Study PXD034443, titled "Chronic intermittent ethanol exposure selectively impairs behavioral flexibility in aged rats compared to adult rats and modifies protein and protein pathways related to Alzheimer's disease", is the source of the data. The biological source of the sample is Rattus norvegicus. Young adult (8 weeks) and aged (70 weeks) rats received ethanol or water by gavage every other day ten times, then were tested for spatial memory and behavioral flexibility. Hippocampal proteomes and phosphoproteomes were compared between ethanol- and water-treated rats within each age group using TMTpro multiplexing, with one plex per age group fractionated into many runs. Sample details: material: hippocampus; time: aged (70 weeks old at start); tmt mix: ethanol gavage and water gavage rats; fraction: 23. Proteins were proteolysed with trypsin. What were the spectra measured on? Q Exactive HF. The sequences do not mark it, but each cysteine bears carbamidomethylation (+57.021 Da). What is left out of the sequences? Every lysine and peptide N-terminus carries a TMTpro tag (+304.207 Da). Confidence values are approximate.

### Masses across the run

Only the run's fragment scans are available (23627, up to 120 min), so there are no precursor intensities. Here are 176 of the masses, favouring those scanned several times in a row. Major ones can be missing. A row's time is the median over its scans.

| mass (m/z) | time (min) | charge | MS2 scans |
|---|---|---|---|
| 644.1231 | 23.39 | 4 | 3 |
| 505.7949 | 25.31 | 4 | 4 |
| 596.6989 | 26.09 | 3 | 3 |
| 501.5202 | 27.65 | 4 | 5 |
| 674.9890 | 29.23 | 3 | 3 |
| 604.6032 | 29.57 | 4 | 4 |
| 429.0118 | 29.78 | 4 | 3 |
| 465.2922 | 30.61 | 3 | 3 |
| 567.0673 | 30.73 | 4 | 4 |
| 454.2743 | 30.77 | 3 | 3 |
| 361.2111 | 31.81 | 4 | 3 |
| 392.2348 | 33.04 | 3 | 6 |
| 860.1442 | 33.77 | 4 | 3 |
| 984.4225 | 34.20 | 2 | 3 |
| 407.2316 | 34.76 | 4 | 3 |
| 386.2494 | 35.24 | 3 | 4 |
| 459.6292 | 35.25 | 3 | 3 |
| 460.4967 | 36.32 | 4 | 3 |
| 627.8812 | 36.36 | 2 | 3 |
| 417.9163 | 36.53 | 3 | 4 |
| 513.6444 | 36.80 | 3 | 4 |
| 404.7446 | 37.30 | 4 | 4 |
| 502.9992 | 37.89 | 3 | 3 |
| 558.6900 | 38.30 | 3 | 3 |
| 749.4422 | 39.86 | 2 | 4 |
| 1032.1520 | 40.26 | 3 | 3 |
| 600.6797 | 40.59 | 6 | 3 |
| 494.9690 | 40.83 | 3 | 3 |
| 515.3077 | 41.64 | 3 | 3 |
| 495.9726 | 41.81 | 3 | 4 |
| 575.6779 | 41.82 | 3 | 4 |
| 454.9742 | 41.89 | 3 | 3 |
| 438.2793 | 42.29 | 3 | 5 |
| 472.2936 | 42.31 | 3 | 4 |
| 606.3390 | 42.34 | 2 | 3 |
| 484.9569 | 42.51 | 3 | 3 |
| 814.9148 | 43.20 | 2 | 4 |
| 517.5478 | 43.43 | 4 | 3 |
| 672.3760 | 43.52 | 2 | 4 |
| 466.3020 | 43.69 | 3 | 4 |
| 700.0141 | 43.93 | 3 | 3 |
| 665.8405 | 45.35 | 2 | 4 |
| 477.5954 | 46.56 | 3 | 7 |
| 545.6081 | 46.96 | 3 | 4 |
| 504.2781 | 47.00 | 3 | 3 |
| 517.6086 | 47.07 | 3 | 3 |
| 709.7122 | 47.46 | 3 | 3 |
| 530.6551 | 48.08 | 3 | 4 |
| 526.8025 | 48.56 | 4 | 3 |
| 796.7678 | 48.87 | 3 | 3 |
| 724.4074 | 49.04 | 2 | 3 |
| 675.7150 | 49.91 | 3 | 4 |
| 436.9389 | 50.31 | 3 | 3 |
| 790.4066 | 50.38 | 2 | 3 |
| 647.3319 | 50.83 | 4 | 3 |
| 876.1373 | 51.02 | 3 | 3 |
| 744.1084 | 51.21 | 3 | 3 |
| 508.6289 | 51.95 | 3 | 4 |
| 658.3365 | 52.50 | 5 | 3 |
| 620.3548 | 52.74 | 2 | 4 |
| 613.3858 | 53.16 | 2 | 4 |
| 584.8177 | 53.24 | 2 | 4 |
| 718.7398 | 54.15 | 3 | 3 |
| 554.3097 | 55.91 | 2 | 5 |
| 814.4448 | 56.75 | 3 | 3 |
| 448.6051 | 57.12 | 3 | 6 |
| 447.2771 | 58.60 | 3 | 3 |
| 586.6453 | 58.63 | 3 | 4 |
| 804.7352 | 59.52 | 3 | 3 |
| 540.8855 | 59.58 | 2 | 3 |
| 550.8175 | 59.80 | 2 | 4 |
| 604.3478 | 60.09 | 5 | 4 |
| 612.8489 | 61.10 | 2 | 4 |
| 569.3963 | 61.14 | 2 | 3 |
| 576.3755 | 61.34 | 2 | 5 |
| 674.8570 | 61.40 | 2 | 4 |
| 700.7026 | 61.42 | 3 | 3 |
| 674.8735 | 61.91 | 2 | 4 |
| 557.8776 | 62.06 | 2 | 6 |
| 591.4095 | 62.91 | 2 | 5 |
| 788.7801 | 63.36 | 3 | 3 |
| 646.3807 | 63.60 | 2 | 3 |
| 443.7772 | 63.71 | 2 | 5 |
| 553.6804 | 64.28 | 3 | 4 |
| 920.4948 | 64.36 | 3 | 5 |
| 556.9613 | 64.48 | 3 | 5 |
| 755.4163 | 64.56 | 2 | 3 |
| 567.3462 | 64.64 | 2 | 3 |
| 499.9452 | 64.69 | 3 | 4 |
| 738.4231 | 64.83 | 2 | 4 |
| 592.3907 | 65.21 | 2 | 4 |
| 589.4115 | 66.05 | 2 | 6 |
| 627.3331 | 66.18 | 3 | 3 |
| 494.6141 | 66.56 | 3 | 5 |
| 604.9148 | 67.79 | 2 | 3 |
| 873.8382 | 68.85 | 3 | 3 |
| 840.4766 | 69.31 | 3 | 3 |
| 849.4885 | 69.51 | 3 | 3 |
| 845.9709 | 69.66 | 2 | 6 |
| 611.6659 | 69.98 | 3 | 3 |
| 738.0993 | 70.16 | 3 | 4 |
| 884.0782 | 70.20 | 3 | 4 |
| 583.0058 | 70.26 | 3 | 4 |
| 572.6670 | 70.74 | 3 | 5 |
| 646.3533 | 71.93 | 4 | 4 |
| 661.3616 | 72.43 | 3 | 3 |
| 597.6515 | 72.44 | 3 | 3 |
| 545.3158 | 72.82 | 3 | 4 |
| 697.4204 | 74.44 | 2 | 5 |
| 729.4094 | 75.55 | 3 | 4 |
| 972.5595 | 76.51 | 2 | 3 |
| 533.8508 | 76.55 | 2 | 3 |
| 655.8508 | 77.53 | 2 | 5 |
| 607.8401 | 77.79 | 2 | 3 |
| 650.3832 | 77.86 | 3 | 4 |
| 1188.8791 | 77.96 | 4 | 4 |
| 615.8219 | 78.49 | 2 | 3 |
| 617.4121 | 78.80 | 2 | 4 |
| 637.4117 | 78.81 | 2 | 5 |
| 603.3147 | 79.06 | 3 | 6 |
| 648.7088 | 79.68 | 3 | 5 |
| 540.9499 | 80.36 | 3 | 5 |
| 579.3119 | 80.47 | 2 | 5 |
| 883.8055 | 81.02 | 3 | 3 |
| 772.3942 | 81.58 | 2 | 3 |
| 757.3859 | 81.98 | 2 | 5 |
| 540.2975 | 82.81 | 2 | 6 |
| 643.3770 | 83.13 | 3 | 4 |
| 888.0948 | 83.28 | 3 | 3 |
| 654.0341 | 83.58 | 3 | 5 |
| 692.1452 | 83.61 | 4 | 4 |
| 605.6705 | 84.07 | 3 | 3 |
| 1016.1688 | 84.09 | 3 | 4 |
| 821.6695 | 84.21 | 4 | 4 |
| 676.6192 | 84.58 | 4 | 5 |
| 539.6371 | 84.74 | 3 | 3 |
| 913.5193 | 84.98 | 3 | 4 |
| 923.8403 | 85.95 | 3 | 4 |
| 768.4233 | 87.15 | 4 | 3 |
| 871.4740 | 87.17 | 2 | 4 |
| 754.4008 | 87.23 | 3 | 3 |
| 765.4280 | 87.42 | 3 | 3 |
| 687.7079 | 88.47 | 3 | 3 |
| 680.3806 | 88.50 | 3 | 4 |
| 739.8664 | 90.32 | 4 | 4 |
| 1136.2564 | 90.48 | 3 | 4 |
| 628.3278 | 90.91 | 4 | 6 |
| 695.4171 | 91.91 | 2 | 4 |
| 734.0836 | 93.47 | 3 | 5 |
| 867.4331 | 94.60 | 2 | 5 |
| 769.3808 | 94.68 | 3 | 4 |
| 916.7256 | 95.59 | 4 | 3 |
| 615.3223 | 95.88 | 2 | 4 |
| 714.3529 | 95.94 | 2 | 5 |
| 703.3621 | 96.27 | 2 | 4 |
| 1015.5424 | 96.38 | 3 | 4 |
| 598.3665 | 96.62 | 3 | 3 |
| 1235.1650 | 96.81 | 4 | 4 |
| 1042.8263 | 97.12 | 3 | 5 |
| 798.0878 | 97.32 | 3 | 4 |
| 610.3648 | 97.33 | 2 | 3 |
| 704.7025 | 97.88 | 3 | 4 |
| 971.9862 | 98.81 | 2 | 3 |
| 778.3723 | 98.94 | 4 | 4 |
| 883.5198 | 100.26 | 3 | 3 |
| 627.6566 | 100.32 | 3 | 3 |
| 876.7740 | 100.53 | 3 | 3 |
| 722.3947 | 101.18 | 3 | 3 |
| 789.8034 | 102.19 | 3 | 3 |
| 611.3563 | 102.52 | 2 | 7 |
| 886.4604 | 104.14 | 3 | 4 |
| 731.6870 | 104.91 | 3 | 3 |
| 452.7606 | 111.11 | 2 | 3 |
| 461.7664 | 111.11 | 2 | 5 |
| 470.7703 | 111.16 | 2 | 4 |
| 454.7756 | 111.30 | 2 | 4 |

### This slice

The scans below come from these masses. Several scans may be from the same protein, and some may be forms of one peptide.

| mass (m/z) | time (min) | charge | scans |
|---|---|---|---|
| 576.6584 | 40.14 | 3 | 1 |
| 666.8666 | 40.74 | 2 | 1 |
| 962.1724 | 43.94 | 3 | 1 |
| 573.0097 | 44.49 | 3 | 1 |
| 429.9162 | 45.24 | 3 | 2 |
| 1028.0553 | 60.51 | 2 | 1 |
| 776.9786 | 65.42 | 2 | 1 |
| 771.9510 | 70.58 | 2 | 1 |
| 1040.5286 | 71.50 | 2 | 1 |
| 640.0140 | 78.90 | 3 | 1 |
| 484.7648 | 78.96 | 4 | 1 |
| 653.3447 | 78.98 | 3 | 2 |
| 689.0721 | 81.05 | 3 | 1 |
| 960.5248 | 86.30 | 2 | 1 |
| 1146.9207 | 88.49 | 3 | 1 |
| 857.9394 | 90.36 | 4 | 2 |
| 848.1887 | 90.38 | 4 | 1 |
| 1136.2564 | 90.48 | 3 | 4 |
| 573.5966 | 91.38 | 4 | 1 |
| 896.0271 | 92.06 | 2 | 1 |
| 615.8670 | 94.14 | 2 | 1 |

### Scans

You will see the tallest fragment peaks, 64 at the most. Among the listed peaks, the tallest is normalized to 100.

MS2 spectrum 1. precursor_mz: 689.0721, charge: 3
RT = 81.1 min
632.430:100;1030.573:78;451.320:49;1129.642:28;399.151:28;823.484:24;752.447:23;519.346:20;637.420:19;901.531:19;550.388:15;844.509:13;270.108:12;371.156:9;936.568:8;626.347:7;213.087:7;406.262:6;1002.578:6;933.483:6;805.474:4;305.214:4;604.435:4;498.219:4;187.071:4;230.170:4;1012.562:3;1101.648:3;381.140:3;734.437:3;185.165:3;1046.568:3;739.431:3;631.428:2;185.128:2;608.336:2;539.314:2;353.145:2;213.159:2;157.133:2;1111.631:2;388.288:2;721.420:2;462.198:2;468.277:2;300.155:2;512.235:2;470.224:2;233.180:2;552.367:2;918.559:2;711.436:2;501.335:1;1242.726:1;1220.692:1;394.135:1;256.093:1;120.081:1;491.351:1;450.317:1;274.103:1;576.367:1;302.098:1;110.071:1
Peak annotations:
ion	m/z
y1	451.320
y2	550.388
y3	637.420
y4	752.447
y5	823.484
y6	936.568
b1	406.262
b2	519.346
b3	632.430
b5	844.509
b6	901.531
b7	1030.573
b8	1129.642
b9	1242.726
y4-H2O	734.437
y5-H2O	805.474
y6-H2O	918.559
b2-H2O	501.335
b7-H2O	1012.562
b8-H2O	1111.631
a2	491.351
a3	604.435
a7	1002.578
a8	1101.648
int IA-CO	157.133
int IA	185.128
int VI-CO	185.165
int GE	187.071
int PD	213.087
int VI	213.159
int ADS-H2O	256.093
int PDG	270.108
int ADS	274.103
int IAD	300.155
int DGE	302.098
int PDGE	399.151
int PDGEV	498.219
cleaved tag	305.214
Putative peptide: TILPDGEVIADSVK
Match probability: 0.99
Competing matches: none found
Source protein: Alpha-1-inhibitor 3 (A1i3, P14046) (or a close relative)

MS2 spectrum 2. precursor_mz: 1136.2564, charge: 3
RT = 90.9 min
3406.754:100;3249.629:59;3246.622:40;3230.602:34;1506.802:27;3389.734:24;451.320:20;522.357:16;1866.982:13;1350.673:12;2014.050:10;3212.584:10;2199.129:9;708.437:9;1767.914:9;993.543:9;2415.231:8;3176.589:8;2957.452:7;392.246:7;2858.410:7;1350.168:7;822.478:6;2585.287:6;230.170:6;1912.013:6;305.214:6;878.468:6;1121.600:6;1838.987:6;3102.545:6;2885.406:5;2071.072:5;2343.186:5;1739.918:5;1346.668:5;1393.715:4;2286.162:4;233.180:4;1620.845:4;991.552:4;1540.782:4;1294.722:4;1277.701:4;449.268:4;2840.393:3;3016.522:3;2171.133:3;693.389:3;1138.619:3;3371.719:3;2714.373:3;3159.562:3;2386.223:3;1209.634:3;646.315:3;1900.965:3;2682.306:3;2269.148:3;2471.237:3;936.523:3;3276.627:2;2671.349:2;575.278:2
Peak annotations:
ion	m/z
y1	451.320
y2	522.357
y3	708.437
y4	822.478
y5	936.523
y6	993.543
y8	1121.600
y11	1393.715
y12	1540.782
y15	1900.965
y18	2269.148
y22	2714.373
b1	392.246
b2	449.268
b4	693.389
b6	878.468
b7	991.552
b8	1138.619
b9	1294.722
b11	1506.802
b12	1620.845
b13	1767.914
b14	1866.982
b15	2014.050
b16	2071.072
b17	2199.129
b18	2286.162
b19	2343.186
b21	2471.237
b22	2585.287
b23++	1350.168
b24	2885.406
b9-NH3	1277.701
b23-NH3	2682.306
a13	1739.918
a14	1838.987
a17	2171.133
prec	3406.754
cleaved tag	305.214
b23++ isotope	1350.673
Putative peptide: SGPFGQIFRPDNFVFGQSGAGNNWAK
Match probability: 0.99
Competing matches: none found
Source protein: Tubulin beta-2A chain (Tubb2a, P85108) (or a close relative)

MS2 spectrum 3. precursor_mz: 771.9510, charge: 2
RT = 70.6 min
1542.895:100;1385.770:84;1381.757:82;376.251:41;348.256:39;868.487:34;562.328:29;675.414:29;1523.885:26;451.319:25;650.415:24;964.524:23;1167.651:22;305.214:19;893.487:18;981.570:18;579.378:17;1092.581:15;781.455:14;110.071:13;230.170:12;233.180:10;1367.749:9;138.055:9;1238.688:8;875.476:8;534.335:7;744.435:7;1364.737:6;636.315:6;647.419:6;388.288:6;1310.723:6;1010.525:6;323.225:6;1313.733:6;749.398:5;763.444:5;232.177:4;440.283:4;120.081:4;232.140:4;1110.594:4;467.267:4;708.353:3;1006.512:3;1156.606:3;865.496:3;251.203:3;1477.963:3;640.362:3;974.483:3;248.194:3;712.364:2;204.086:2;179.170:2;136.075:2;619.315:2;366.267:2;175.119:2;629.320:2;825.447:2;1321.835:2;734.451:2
Peak annotations:
ion	m/z
y1	451.319
y2	579.378
y3	650.415
y4	781.455
y5	868.487
y6	981.570
y7	1167.651
b1	376.251
b2	562.328
b3	675.414
b5	893.487
b6	964.524
b7	1092.581
b4-H2O	744.435
b5-H2O	875.476
a1	348.256
a2	534.335
a3	647.419
a5	865.496
prec-NH3++	763.444
prec	1542.895
cleaved tag	305.214
Putative peptide: AWLSMAQK
Match probability: 0.99
Competing matches: none found
Source protein: Spectrin beta chain (LOC314251, A6HCB4)

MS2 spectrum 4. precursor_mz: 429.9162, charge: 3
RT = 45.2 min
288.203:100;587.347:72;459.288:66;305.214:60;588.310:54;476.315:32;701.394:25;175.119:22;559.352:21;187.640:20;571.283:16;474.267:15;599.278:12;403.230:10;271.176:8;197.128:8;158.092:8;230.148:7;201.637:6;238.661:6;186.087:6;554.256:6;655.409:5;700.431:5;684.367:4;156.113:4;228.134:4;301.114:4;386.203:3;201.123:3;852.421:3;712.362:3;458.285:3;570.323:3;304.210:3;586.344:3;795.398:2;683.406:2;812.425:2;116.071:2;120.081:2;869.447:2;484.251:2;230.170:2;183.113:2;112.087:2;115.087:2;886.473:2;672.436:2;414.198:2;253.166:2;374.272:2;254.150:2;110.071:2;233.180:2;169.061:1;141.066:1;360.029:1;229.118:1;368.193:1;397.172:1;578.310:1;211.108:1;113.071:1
Peak annotations:
ion	m/z
y1	175.119
y2	288.203
y3	403.230
y4	474.267
y5	588.310
y6	701.394
y8	886.473
b2	459.288
b3	587.347
b4	700.431
y1-NH3	158.092
y2-NH3	271.176
y3-NH3	386.203
y5-NH3	571.283
y6-NH3	684.367
y7-NH3	812.425
y8-NH3	869.447
b3-NH3	570.323
b4-NH3	683.406
a1	374.272
a3	559.352
a4	672.436
int GQ	186.087
int DL-CO	201.123
int LN	228.134
int DL	229.118
int NAD	301.114
int LNAD	414.198
imm(R-NH3)	112.087
cleaved tag	305.214
Putative peptide: PGQLNADLR
Match probability: 0.99
Competing matches: none found
Source protein: Tubulin beta-2A chain (Tubb2a, P85108) (or a close relative)

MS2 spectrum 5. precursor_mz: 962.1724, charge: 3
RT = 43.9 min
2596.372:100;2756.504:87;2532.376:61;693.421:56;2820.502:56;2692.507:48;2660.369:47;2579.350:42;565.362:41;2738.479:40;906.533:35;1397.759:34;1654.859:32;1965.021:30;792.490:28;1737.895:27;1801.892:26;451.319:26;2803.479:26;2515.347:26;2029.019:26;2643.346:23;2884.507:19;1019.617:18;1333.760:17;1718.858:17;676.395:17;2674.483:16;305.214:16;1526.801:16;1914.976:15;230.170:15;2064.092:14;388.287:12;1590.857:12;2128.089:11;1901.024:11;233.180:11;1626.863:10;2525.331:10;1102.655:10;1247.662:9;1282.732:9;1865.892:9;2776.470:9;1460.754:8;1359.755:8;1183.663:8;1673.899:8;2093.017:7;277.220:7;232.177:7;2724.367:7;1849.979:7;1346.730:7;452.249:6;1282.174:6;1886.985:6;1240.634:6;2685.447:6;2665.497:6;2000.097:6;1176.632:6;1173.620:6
Peak annotations:
ion	m/z
y1	451.319
y2	565.362
y3	693.421
y4	792.490
y5	906.533
y6	1019.617
b5	1247.662
b6	1346.730
b9	1718.858
b10	1865.892
b12	2093.017
y3-NH3	676.395
y7-CH4SO	1102.655
y9-CH4SO	1359.755
b10-CH4SO	1801.892
b11-CH4SO	1914.976
b12-CH4SO	2029.019
b13-CH4SO	2128.089
prec	2884.507
cleaved tag	305.214
Putative peptide: MSM[+31.9898]KEVDEQM[+15.9949]LNVQNK
Match probability: 0.50
Competing matches: M[+31.9898]SMKEVDEQM[+15.9949]LNVQNK (prob. 0.40)
Source protein: Tubulin beta-2A chain (Tubb2a, P85108) (or a close relative)

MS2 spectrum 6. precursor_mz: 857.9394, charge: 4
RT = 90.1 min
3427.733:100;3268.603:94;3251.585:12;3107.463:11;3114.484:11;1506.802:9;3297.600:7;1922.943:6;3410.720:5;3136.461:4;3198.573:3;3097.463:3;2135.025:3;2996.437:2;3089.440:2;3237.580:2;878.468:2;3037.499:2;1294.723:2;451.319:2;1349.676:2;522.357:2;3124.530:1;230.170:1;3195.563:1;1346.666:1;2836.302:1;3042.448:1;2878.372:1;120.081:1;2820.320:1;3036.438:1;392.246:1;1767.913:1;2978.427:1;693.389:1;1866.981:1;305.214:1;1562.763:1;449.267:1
Peak annotations: no ion series assigned
Putative peptide: unidentified

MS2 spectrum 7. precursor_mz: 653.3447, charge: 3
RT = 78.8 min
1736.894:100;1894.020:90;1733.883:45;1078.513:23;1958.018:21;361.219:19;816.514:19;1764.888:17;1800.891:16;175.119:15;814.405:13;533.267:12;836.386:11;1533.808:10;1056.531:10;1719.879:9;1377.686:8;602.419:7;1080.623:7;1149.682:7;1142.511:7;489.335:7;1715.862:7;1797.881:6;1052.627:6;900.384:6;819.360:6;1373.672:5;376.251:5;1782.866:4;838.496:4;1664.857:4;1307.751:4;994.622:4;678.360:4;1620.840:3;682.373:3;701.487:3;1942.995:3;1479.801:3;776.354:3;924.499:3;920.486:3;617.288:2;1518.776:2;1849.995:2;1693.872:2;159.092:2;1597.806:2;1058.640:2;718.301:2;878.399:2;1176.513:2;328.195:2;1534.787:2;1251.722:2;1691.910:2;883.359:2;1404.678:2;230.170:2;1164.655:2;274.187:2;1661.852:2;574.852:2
Peak annotations:
ion	m/z
y1	175.119
y2	274.187
y3	361.219
y8	878.399
y10	1142.511
b1	376.251
b2	489.335
b3	602.419
b4	701.487
b5	816.514
b7	1080.623
b12	1597.806
a7	1052.627
prec	1958.018
Putative peptide: AILVDLEP[+15.9949]GTMDSVR with a sodium ion in place of a proton (+21.982 Da); the site is not settled
Match probability: 0.45
Competing matches: AILVDLEPGTM[+15.9949]DSVR and a sodium ion in place of a proton (+21.982 Da), position not fixed by the fragments (prob. 0.40)
Source protein: Tubulin beta-2A chain (Tubb2a, P85108) (or a close relative)

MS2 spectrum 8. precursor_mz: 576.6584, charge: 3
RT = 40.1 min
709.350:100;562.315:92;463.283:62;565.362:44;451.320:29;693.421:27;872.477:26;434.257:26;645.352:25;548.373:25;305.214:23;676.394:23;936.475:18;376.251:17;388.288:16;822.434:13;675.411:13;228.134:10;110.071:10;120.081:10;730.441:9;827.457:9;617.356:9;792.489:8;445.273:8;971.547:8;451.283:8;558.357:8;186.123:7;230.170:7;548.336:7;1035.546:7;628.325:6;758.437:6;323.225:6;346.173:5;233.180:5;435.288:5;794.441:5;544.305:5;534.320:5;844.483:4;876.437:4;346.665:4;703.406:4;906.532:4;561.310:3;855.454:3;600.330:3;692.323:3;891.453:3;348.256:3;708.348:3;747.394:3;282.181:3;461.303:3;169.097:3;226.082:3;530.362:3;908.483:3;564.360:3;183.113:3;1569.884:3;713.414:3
Peak annotations:
ion	m/z
y1	451.320
y2	565.362
y3	693.421
y4	792.489
y5	906.532
b1	434.257
b2	562.315
b3	709.350
b4	822.434
b5	936.475
b6	1035.546
y2-NH3	548.336
y3-H2O	675.411
y3-NH3	676.394
b2-H2O	544.305
b3-CH4SO	645.352
b3-NH3	692.323
b4-CH4SO	758.437
b5-CH4SO	872.477
b6-CH4SO	971.547
a2	534.320
a4	794.441
a5	908.483
int LN	228.134
cleaved tag	305.214
Putative peptide: EQM[+15.9949]LNVQNK
Match probability: 0.99
Competing matches: none found
Source protein: Tubulin beta-2A chain (Tubb2a, P85108) (or a close relative)

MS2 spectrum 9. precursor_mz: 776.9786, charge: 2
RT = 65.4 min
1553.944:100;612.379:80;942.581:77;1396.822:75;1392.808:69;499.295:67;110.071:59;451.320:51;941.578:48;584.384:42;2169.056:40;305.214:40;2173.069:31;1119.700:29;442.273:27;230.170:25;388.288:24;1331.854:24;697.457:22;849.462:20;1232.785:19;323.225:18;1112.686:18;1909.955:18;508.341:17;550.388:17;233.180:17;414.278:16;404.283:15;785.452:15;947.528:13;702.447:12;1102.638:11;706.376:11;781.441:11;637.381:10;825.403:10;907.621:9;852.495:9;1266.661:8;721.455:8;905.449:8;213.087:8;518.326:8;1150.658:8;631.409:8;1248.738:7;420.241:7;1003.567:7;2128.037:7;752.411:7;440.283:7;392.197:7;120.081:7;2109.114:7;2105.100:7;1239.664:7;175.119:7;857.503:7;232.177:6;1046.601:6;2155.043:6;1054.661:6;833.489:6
Peak annotations:
ion	m/z
y1	451.320
y2	550.388
y3	697.457
y5	941.578
y6	1054.661
b1	442.273
b2	499.295
b3	612.379
b6	1003.567
b7	1102.638
a1	414.278
a3	584.384
int PFF	392.197
imm(H)	110.071
imm(F)	120.081
cleaved tag	305.214
Putative peptide: HGIPFFVK
Match probability: 0.99
Competing matches: none found
Source protein: Alpha-1-inhibitor 3 (A1i3, P14046) (or a close relative)

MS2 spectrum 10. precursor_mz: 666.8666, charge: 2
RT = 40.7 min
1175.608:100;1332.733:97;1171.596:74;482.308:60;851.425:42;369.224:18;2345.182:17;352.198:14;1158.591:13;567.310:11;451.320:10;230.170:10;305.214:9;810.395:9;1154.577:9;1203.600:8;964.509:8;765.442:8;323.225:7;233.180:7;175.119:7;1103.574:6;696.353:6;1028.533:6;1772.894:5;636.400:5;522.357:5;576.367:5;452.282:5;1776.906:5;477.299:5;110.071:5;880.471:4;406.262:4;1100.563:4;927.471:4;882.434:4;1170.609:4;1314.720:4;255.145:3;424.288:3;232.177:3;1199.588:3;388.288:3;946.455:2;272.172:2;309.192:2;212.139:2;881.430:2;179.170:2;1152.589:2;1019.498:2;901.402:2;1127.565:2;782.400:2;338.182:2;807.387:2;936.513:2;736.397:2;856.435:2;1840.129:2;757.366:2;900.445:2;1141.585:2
Peak annotations:
ion	m/z
y1	175.119
y2	272.172
y3	369.224
y4	482.308
y6	757.366
y7	856.435
y8	927.471
b1	406.262
b2	477.299
b3	576.367
b4	736.397
b5	851.425
b6	964.509
y2-NH3	255.145
y3-NH3	352.198
a6	936.513
prec	1332.733
cleaved tag	305.214
Putative peptide: TAVCDIPPR
Match probability: 0.99
Competing matches: none found
Source protein: Tubulin beta-2A chain (Tubb2a, P85108) (or a close relative)

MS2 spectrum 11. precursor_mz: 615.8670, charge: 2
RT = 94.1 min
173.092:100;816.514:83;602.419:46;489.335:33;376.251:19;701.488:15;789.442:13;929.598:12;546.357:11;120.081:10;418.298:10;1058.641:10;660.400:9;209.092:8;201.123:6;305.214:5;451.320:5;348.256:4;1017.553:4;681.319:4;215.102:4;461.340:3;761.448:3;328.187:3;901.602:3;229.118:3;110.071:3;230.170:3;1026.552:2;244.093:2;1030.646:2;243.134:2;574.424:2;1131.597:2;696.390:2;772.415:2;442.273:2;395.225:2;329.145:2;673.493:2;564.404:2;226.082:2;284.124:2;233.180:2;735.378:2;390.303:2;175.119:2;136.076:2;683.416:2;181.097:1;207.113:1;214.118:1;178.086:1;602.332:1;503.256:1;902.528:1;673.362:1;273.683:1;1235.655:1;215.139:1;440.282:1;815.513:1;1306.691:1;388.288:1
Peak annotations:
ion	m/z
y2	173.092
b1	376.251
b2	489.335
b3	602.419
b4	701.488
b5	816.514
b6	929.598
b7	1058.641
y3-H2O	284.124
a1	348.256
a2	461.340
a3	574.424
a4	673.493
a6	901.602
a7	1030.646
int DL-CO	201.123
int VD	215.102
int LE-CO	215.139
int DL	229.118
int LE	243.134
int LVD	328.187
cleaved tag	305.214
Putative peptide: AILVDLEPG
Match probability: 0.99
Competing matches: none found
Source protein: Tubulin beta-2A chain (Tubb2a, P85108) (or a close relative)

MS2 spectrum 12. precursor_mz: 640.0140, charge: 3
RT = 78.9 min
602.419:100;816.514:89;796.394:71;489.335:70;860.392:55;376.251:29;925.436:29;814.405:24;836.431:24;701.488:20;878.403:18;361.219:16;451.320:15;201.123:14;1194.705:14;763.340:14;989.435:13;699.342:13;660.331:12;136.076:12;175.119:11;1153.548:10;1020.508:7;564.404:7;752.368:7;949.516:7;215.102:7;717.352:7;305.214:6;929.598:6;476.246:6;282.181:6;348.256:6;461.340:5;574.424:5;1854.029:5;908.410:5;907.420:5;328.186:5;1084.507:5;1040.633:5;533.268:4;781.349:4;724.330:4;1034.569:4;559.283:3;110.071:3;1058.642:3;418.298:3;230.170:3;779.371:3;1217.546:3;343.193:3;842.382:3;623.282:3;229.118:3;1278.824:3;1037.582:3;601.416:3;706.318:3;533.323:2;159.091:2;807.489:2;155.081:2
Peak annotations:
ion	m/z
y1	175.119
y3	361.219
y4	476.246
y5	623.282
y6	706.318
y7	763.340
y8	860.392
y9	989.435
y11	1217.546
b1	376.251
b2	489.335
b3	602.419
b4	701.488
b5	816.514
b6	929.598
b7	1058.642
y5-CH4SO	559.283
y7-CH4SO	699.342
y8-CH4SO	796.394
y8-H2O	842.382
y9-CH4SO	925.436
y10-H2O	1084.507
y11-CH4SO	1153.548
b7-H2O	1040.633
b9-H2O	1194.705
a1	348.256
a2	461.340
a3	574.424
int PG	155.081
int DL-CO	201.123
int VD	215.102
int DL	229.118
int LVD	328.186
cleaved tag	305.214
Putative peptide: AILVDLEPGT[-18.0106]M[+15.9949]DSVR
Match probability: 0.40
Competing matches: AILVDLE[-18.0106]PGTM[+15.9949]DSVR (prob. 0.20); anything else (prob. 0.40)
Source protein: Tubulin beta-2A chain (Tubb2a, P85108) (or a close relative), if the peptide is right

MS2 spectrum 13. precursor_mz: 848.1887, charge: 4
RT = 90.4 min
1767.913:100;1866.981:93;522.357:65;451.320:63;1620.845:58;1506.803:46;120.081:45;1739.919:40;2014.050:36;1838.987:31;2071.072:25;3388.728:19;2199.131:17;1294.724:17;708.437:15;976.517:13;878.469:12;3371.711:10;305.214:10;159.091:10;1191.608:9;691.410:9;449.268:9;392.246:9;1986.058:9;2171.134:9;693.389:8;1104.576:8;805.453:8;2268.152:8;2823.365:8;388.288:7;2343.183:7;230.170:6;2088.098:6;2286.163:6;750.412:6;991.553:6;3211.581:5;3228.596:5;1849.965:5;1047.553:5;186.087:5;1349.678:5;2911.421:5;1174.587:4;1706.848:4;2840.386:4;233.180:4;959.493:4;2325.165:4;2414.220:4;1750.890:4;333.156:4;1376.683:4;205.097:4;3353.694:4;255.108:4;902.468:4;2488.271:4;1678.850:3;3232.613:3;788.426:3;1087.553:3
Compared with scan 2, this peptide measures about 17.02 Da lighter. The peaks in common include that scan's b15, b16, b17, b18, b19, y1, y2 and y3. Shifted by that mass: that scan's y4 to 805.453, y6 to 976.517, y8 to 1104.576, y11 to 1376.683.
Peak annotations:
ion	m/z
y1	451.320
y2	522.357
y3	708.437
y4	805.453
y6	976.517
y7	1047.553
y8	1104.576
y9	1191.608
y11	1376.683
b1	392.246
b2	449.268
b4	693.389
b5	750.412
b6	878.469
b7	991.553
b9	1294.724
b11	1506.803
b12	1620.845
b13	1767.913
b14	1866.981
b15	2014.050
b16	2071.072
b17	2199.131
b18	2286.163
b19	2343.183
b20	2414.220
y3-NH3	691.410
y4-NH3	788.426
y5-NH3	902.468
y6-NH3	959.493
y8-NH3	1087.553
y9-NH3	1174.587
b13-NH3	1750.890
b14-NH3	1849.965
b18-H2O	2268.152
b19-H2O	2325.165
a13	1739.919
a14	1838.987
a15	1986.058
a17	2171.134
int GQ	186.087
int FG	205.097
int FGQ	333.156
imm(F)	120.081
imm(W)	159.091
cleaved tag	305.214
Putative peptide: SGPFGQIFRPDNFVFGQSGAGNN[-17.0265]WAK
Match probability: 0.70
Competing matches: anything else (prob. 0.30)
Source protein: Tubulin beta-2A chain (Tubb2a, P85108) (or a close relative), if the peptide is right

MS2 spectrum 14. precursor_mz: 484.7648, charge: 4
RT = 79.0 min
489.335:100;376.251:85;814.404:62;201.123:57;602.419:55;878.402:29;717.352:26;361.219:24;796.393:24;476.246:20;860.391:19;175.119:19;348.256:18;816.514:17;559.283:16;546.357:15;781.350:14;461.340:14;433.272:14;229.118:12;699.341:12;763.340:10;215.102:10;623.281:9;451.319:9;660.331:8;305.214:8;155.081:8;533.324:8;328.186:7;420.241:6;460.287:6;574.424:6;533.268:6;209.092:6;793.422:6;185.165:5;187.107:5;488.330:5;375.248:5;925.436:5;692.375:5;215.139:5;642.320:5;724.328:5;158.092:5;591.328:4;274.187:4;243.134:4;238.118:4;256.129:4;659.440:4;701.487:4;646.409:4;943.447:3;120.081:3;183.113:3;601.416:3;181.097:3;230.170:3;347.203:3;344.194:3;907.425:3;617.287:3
Relative to scan 11, this peptide measures about 705.31 Da heavier. The peaks in common include that scan's b1, b2, b3, b4 and b5. Shifted by that mass: scan 11's y2 to 878.402 (y8 here).
Peak annotations:
ion	m/z
y1	175.119
y2	274.187
y3	361.219
y4	476.246
y5	623.281
y6	724.328
y7	781.350
y8	878.402
b1	376.251
b2	489.335
b3	602.419
b4	701.487
b5	816.514
y1-NH3	158.092
y3-NH3	344.194
y5-CH4SO	559.283
y6-CH4SO	660.331
y7-CH4SO	717.352
y7-H2O	763.340
y8-CH4SO	814.404
y8-H2O	860.391
y9-CH4SO	943.447
a1	348.256
a2	461.340
a3	574.424
int PG	155.081
int SV	187.107
int DL-CO	201.123
int VD	215.102
int LE-CO	215.139
int DL	229.118
int PGT-H2O	238.118
int LE	243.134
int PGT	256.129
int LVD	328.186
cleaved tag	305.214
Putative peptide: AILVDLEPGTM[+15.9949]DSVR
Match probability: 0.99
Competing matches: none found
Source protein: Tubulin beta-2A chain (Tubb2a, P85108) (or a close relative)

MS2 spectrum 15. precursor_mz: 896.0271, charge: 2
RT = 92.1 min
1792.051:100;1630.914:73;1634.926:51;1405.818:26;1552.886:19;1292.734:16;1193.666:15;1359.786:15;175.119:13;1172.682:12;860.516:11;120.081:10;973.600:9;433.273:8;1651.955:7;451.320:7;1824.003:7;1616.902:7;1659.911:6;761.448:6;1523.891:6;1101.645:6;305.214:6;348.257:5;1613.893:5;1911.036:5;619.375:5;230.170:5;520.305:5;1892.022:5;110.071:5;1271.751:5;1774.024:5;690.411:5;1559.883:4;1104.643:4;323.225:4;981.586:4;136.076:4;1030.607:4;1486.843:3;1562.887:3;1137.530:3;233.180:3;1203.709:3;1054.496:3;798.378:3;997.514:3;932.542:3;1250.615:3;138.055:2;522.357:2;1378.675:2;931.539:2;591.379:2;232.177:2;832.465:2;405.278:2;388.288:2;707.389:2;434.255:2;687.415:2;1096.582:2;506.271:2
Peak annotations:
ion	m/z
y1	175.119
y6	687.415
y8	931.539
y9	1030.607
y10	1101.645
y11	1172.682
y12	1271.751
b1	433.273
b2	520.305
b3	619.375
b4	690.411
b5	761.448
b6	860.516
b7	973.600
b8	1104.643
b9	1203.709
a1	405.278
a3	591.379
cleaved tag	305.214
y8 isotope	932.542
Putative peptide: QSVAAVLMVAQLTR
Match probability: 0.99
Competing matches: none found
Source protein: Multifunctional protein CAD (Cad, A0A8I5ZMM2)

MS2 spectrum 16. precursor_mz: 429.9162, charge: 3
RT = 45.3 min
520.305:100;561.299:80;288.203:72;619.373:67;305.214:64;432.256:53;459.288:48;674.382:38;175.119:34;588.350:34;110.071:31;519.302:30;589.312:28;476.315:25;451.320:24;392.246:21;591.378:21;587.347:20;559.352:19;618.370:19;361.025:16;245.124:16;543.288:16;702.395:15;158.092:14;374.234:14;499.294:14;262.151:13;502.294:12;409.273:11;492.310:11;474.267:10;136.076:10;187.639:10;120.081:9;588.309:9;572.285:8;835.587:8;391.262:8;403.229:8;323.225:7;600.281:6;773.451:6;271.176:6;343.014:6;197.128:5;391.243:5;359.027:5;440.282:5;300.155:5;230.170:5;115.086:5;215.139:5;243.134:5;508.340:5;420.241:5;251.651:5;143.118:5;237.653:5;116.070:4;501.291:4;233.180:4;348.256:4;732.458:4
Same precursor as scan 4 and at about the same time. Recurring here: that scan's b2, b3, y1, y2, y3, y4 and y5.
Peak annotations:
ion	m/z
y1	175.119
y2	288.203
y3	403.229
y4	474.267
y5	588.309
b2	459.288
b3	587.347
y1-NH3	158.092
y2-NH3	271.176
a3	559.352
int ADL	300.155
cleaved tag	305.214
Putative peptide: PGQLNADLR
Match probability: 0.99
Competing matches: none found
Source protein: Tubulin beta-2A chain (Tubb2a, P85108) (or a close relative)

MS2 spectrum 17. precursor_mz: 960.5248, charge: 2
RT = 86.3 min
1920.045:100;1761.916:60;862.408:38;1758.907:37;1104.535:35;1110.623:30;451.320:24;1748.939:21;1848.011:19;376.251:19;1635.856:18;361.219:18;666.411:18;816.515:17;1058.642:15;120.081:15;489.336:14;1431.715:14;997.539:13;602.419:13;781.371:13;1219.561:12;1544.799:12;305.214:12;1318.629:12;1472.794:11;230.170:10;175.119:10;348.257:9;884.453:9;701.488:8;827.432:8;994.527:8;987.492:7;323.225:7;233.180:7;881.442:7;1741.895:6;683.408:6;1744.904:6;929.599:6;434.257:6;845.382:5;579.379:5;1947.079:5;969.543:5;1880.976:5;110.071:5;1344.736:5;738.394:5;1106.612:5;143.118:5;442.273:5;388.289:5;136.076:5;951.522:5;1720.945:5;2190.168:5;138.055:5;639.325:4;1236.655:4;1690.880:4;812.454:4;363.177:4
Relative to scan 14, this peptide measures about 16.00 Da lighter. Recurring here: scan 14's b1, b2, b3, b4, b5, y1 and y3. Moved by the same mass: that scan's y8 to 862.408.
Peak annotations:
ion	m/z
y1	175.119
y3	361.219
y8	862.408
y10	1104.535
y11	1219.561
y12	1318.629
y13	1431.715
y14	1544.799
b1	376.251
b2	489.336
b3	602.419
b4	701.488
b5	816.515
b6	929.599
b7	1058.642
y8-NH3	845.382
a1	348.257
prec-H2O++	951.522
prec	1920.045
cleaved tag	305.214
Putative peptide: AILVDLEPGTMDSVR
Match probability: 0.99
Competing matches: none found
Source protein: Tubulin beta-2A chain (Tubb2a, P85108) (or a close relative)

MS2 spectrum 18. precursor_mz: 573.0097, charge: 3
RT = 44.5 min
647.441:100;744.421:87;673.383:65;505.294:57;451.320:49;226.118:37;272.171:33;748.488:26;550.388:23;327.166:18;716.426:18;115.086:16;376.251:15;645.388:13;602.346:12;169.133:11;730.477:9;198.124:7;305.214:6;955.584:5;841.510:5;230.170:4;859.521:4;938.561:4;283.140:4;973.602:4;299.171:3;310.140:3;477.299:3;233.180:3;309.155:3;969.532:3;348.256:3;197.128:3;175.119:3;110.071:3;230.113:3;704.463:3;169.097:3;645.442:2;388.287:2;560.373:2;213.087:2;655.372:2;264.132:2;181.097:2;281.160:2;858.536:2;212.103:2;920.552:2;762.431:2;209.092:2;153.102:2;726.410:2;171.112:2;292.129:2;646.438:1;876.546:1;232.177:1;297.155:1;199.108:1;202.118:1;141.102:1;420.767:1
Peak annotations:
ion	m/z
y1	451.320
y2	550.388
y3	647.441
y4	748.488
y5	876.546
y6	973.602
b1	376.251
b2	505.294
b3	602.346
b4	673.383
b5	744.421
b7	969.532
y4-H2O	730.477
y5-H2O	858.536
y5-NH3	859.521
y6-H2O	955.584
b4-H2O	655.372
b5-H2O	726.410
a1	348.256
a2	477.299
a4	645.388
a5	716.426
int PA-CO	141.102
int PA	169.097
int PV-CO	169.133
int TP-CO	171.112
int TP-H2O	181.097
int PV	197.128
int PQ-CO	198.124
int TP	199.108
int QT-CO	202.118
int QT-H2O	212.103
int PQ	226.118
int QT	230.113
int APQ	297.155
int PQT-H2O	309.155
int PQT	327.166
cleaved tag	305.214
Putative peptide: AEPAAPQTPVK
Match probability: 0.99
Competing matches: none found
Source protein: Myosin light chain 6B like 1 (Myl6bl1, D3ZHA7)

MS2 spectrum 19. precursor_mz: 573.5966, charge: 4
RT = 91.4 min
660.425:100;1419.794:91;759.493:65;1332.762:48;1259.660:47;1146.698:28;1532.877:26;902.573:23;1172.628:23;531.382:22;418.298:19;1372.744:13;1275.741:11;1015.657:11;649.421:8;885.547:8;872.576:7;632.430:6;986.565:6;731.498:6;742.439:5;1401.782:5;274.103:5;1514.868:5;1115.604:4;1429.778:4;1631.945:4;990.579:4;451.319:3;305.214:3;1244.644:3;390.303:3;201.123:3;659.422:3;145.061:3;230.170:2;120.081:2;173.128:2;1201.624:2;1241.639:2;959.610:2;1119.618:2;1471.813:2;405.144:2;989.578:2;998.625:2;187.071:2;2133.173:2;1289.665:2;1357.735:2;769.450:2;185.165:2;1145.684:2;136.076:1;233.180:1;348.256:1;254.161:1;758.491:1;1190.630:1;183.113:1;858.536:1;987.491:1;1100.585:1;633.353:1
Peak annotations:
ion	m/z
y1	451.319
y3	649.421
y5	902.573
y6	1015.657
y7	1146.698
y8	1275.741
y9	1332.762
y10	1419.794
y11	1532.877
y12	1631.945
b1	418.298
b2	531.382
b3	660.425
b4	759.493
b5	872.576
b6	959.610
y5-NH3	885.547
y10-H2O	1401.782
y11-H2O	1514.868
b7-H2O	998.625
a1	390.303
a3	632.430
a4	731.498
int SG	145.061
int LS-CO	173.128
int LS-H2O	183.113
int GE	187.071
int LS	201.123
int PR	254.161
int SGE	274.103
int SGEM	405.144
cleaved tag	305.214
Putative peptide: LLEVLSGEMLPRPTK
Match probability: 0.99
Competing matches: none found
Source protein: Spectrin beta chain (LOC314251, A6HCB4)

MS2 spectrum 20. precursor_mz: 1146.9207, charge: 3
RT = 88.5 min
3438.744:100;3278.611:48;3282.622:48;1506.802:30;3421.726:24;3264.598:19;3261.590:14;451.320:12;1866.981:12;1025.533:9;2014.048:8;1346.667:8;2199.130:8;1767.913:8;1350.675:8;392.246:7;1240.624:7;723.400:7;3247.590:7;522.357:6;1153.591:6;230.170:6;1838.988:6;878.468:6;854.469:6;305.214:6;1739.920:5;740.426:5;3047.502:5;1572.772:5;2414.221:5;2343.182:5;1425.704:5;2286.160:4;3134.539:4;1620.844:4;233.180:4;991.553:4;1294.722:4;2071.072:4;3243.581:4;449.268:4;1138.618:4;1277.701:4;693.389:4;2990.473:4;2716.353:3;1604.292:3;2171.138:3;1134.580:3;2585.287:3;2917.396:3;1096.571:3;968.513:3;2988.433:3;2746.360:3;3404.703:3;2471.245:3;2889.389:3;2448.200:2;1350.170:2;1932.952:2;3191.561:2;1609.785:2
Relative to scan 2, this peptide measures about 31.99 Da heavier. Recurring here: that scan's b17, b18, b19, b21, b22, b23++, y1 and y2. Moved by the same mass: that scan's b24 to 2917.396, y3 to 740.426, y4 to 854.469, y5 to 968.513, y6 to 1025.533.
Peak annotations:
ion	m/z
y1	451.320
y2	522.357
y3	740.426
y4	854.469
y5	968.513
y6	1025.533
y7	1096.571
y8	1153.591
y9	1240.624
y11	1425.704
y12	1572.772
y15	1932.952
y19	2448.200
y22	2746.360
y24	2990.473
y25	3047.502
b1	392.246
b2	449.268
b4	693.389
b6	878.468
b7	991.553
b8	1138.618
b9	1294.722
b11	1506.802
b12	1620.844
b13	1767.913
b14	1866.981
b15	2014.048
b16	2071.072
b17	2199.130
b18	2286.160
b19	2343.182
b20	2414.221
b21	2471.245
b22	2585.287
b23++	1350.170
b24	2917.396
b25	2988.433
y3-NH3	723.400
y10-H2O	1350.675
b9-NH3	1277.701
b18-H2O++	1134.580
a13	1739.920
a14	1838.988
a17	2171.138
a24	2889.389
prec	3438.744
cleaved tag	305.214
Putative peptide: SGPFGQIFRPDNFVFGQSGAGNNW[+31.9898]AK
Match probability: 0.90
Competing matches: none found
Source protein: Tubulin beta-2A chain (Tubb2a, P85108) (or a close relative)

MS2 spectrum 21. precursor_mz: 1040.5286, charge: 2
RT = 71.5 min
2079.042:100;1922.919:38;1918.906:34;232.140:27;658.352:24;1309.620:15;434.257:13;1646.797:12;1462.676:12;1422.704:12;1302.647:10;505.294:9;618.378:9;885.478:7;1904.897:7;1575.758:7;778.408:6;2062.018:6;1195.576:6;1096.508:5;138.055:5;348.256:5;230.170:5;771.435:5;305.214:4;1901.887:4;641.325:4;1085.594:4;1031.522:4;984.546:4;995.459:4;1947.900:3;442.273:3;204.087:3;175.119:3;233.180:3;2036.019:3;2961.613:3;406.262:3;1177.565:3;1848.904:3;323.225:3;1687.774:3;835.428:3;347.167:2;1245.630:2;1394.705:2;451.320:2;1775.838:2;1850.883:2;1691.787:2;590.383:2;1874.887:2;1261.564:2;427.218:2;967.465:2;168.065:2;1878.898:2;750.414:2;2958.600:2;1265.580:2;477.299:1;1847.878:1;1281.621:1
Peak annotations:
ion	m/z
y1	175.119
y2	232.140
y3	347.167
y6	658.352
y7	771.435
y8	885.478
y9	984.546
y10	1085.594
y11	1245.630
y12	1302.647
y13	1462.676
y14	1575.758
y15	1646.797
b1	434.257
b2	505.294
b3	618.378
b4	778.408
b5	835.428
b6	995.459
b7	1096.508
b8	1195.576
b9	1309.620
b10	1422.704
b14	1848.904
y6-NH3	641.325
b8-H2O	1177.565
a1	406.262
a2	477.299
a3	590.383
a4	750.414
a6	967.465
a9	1281.621
a10	1394.705
prec-H2O++	1031.522
int PTID	427.218
cleaved tag	305.214
Putative peptide: EALCGCTVNIPTIDGR
Match probability: 0.99
Competing matches: none found
Source protein: DnaJ heat shock protein family (Hsp40) member B5 (Dnajb5, A0A0G2K9H9)

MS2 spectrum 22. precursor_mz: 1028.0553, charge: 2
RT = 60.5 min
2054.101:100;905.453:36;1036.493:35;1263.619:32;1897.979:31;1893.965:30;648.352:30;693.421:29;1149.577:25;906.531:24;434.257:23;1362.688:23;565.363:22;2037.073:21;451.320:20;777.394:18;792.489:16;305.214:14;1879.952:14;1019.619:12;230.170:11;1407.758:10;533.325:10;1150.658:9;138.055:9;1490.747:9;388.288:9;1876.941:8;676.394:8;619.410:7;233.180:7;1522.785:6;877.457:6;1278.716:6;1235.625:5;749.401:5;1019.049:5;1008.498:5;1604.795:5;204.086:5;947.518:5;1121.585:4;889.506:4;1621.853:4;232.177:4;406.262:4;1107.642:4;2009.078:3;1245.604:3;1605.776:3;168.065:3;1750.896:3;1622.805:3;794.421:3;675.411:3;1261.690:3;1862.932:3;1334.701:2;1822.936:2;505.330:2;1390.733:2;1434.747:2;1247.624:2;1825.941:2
Compared with scan 8, this peptide measures about 327.14 Da heavier. Shared peaks include scan 8's b1, y1, y2, y3, y4 and y5. Shifted by that mass: that scan's b3 to 1036.493 (b6 here), b4 to 1149.577 (b7 here), b5 to 1263.619 (b8 here), b6 to 1362.688 (b9 here).
Peak annotations:
ion	m/z
y1	451.320
y2	565.363
y3	693.421
y4	792.489
y5	906.531
y6	1019.619
y7	1150.658
y8	1278.716
y9	1407.758
y10	1522.785
y11	1621.853
b1	434.257
b2	533.325
b3	648.352
b4	777.394
b5	905.453
b6	1036.493
b7	1149.577
b8	1263.619
b9	1362.688
b10	1490.747
b11	1604.795
y3-H2O	675.411
y3-NH3	676.394
y5-NH3	889.506
y8-NH3	1261.690
y9-NH3	1390.733
b8-H2O	1245.604
a1	406.262
a2	505.330
a4	749.401
a5	877.457
a6	1008.498
a7	1121.585
a8	1235.625
a9	1334.701
prec-H2O++	1019.049
cleaved tag	305.214
Putative peptide: EVDEQMLNVQNK
Match probability: 0.99
Competing matches: none found
Source protein: Tubulin beta-2A chain (Tubb2a, P85108) (or a close relative)

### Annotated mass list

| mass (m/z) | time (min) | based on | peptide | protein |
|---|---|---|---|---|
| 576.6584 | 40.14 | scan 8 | EQM[+15.9949]LNVQNK | Tubb2a (or a close relative) |
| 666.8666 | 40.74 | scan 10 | TAVCDIPPR | Tubb2a (or a close relative) |
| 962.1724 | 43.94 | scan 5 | MSM[+31.9898]KEVDEQM[+15.9949]LNVQNK (site uncertain) | Tubb2a (or a close relative) |
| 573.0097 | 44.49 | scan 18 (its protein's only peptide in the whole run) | AEPAAPQTPVK | Myl6bl1 (rests on one peptide) |
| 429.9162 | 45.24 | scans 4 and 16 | PGQLNADLR | Tubb2a (or a close relative) |
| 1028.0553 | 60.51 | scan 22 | EVDEQMLNVQNK | Tubb2a (or a close relative) |
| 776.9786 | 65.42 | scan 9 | HGIPFFVK | A1i3 (or a close relative) |
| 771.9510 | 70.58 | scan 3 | AWLSMAQK | Spectrin beta chain (A6HCB4) |
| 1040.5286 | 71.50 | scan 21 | EALCGCTVNIPTIDGR | Dnajb5 |
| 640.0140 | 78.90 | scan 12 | AILVDLEPGT[-18.0106]M[+15.9949]DSVR (only a guess) | Tubb2a (or a close relative), if the peptide is right |
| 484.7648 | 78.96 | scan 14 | AILVDLEPGTM[+15.9949]DSVR | Tubb2a (or a close relative) |
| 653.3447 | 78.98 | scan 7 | AILVDLEP[+15.9949]GTMDSVR with a sodium ion in place of a proton (+21.982 Da) (unlocalised) (site uncertain) | Tubb2a (or a close relative) |
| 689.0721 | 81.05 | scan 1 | TILPDGEVIADSVK | A1i3 (or a close relative) |
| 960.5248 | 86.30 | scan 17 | AILVDLEPGTMDSVR | Tubb2a (or a close relative) |
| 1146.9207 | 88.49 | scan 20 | SGPFGQIFRPDNFVFGQSGAGNNW[+31.9898]AK | Tubb2a (or a close relative) |
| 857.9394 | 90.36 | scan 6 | unassigned | - |
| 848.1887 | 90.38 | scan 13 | SGPFGQIFRPDNFVFGQSGAGNN[-17.0265]WAK (uncertain) | Tubb2a (or a close relative), if the peptide is right |
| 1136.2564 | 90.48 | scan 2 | SGPFGQIFRPDNFVFGQSGAGNNWAK | Tubb2a (or a close relative) |
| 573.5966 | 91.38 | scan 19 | LLEVLSGEMLPRPTK | Spectrin beta chain (A6HCB4) |
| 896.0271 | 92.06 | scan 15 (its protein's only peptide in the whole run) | QSVAAVLMVAQLTR | Cad (rests on one peptide) |
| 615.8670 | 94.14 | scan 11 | AILVDLEPG | Tubb2a (or a close relative) |

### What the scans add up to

- Scans 1 and 9: 2 peptides of Alpha-1-inhibitor 3 (A1i3, P14046). These scans cover residues 359-366 and 544-557 of its 1477 residues. Each could also come from a close relative.
- Scans 2, 4, 5, 7, 8, 10, 11, 14, 16, 17, 20 and 22: 8 peptides of Tubulin beta-2A chain (Tubb2a, P85108). These scans cover residues 63-103, 243-251, 321-336 and 351-359 of its 445 residues. Each could also come from a close relative. Scans 12 and 13 may belong here too.
- Scans 3 and 19: 2 peptides of Spectrin beta chain (LOC314251, A6HCB4). These scans cover residues 91-105 and 1075-1082 of its 2347 residues.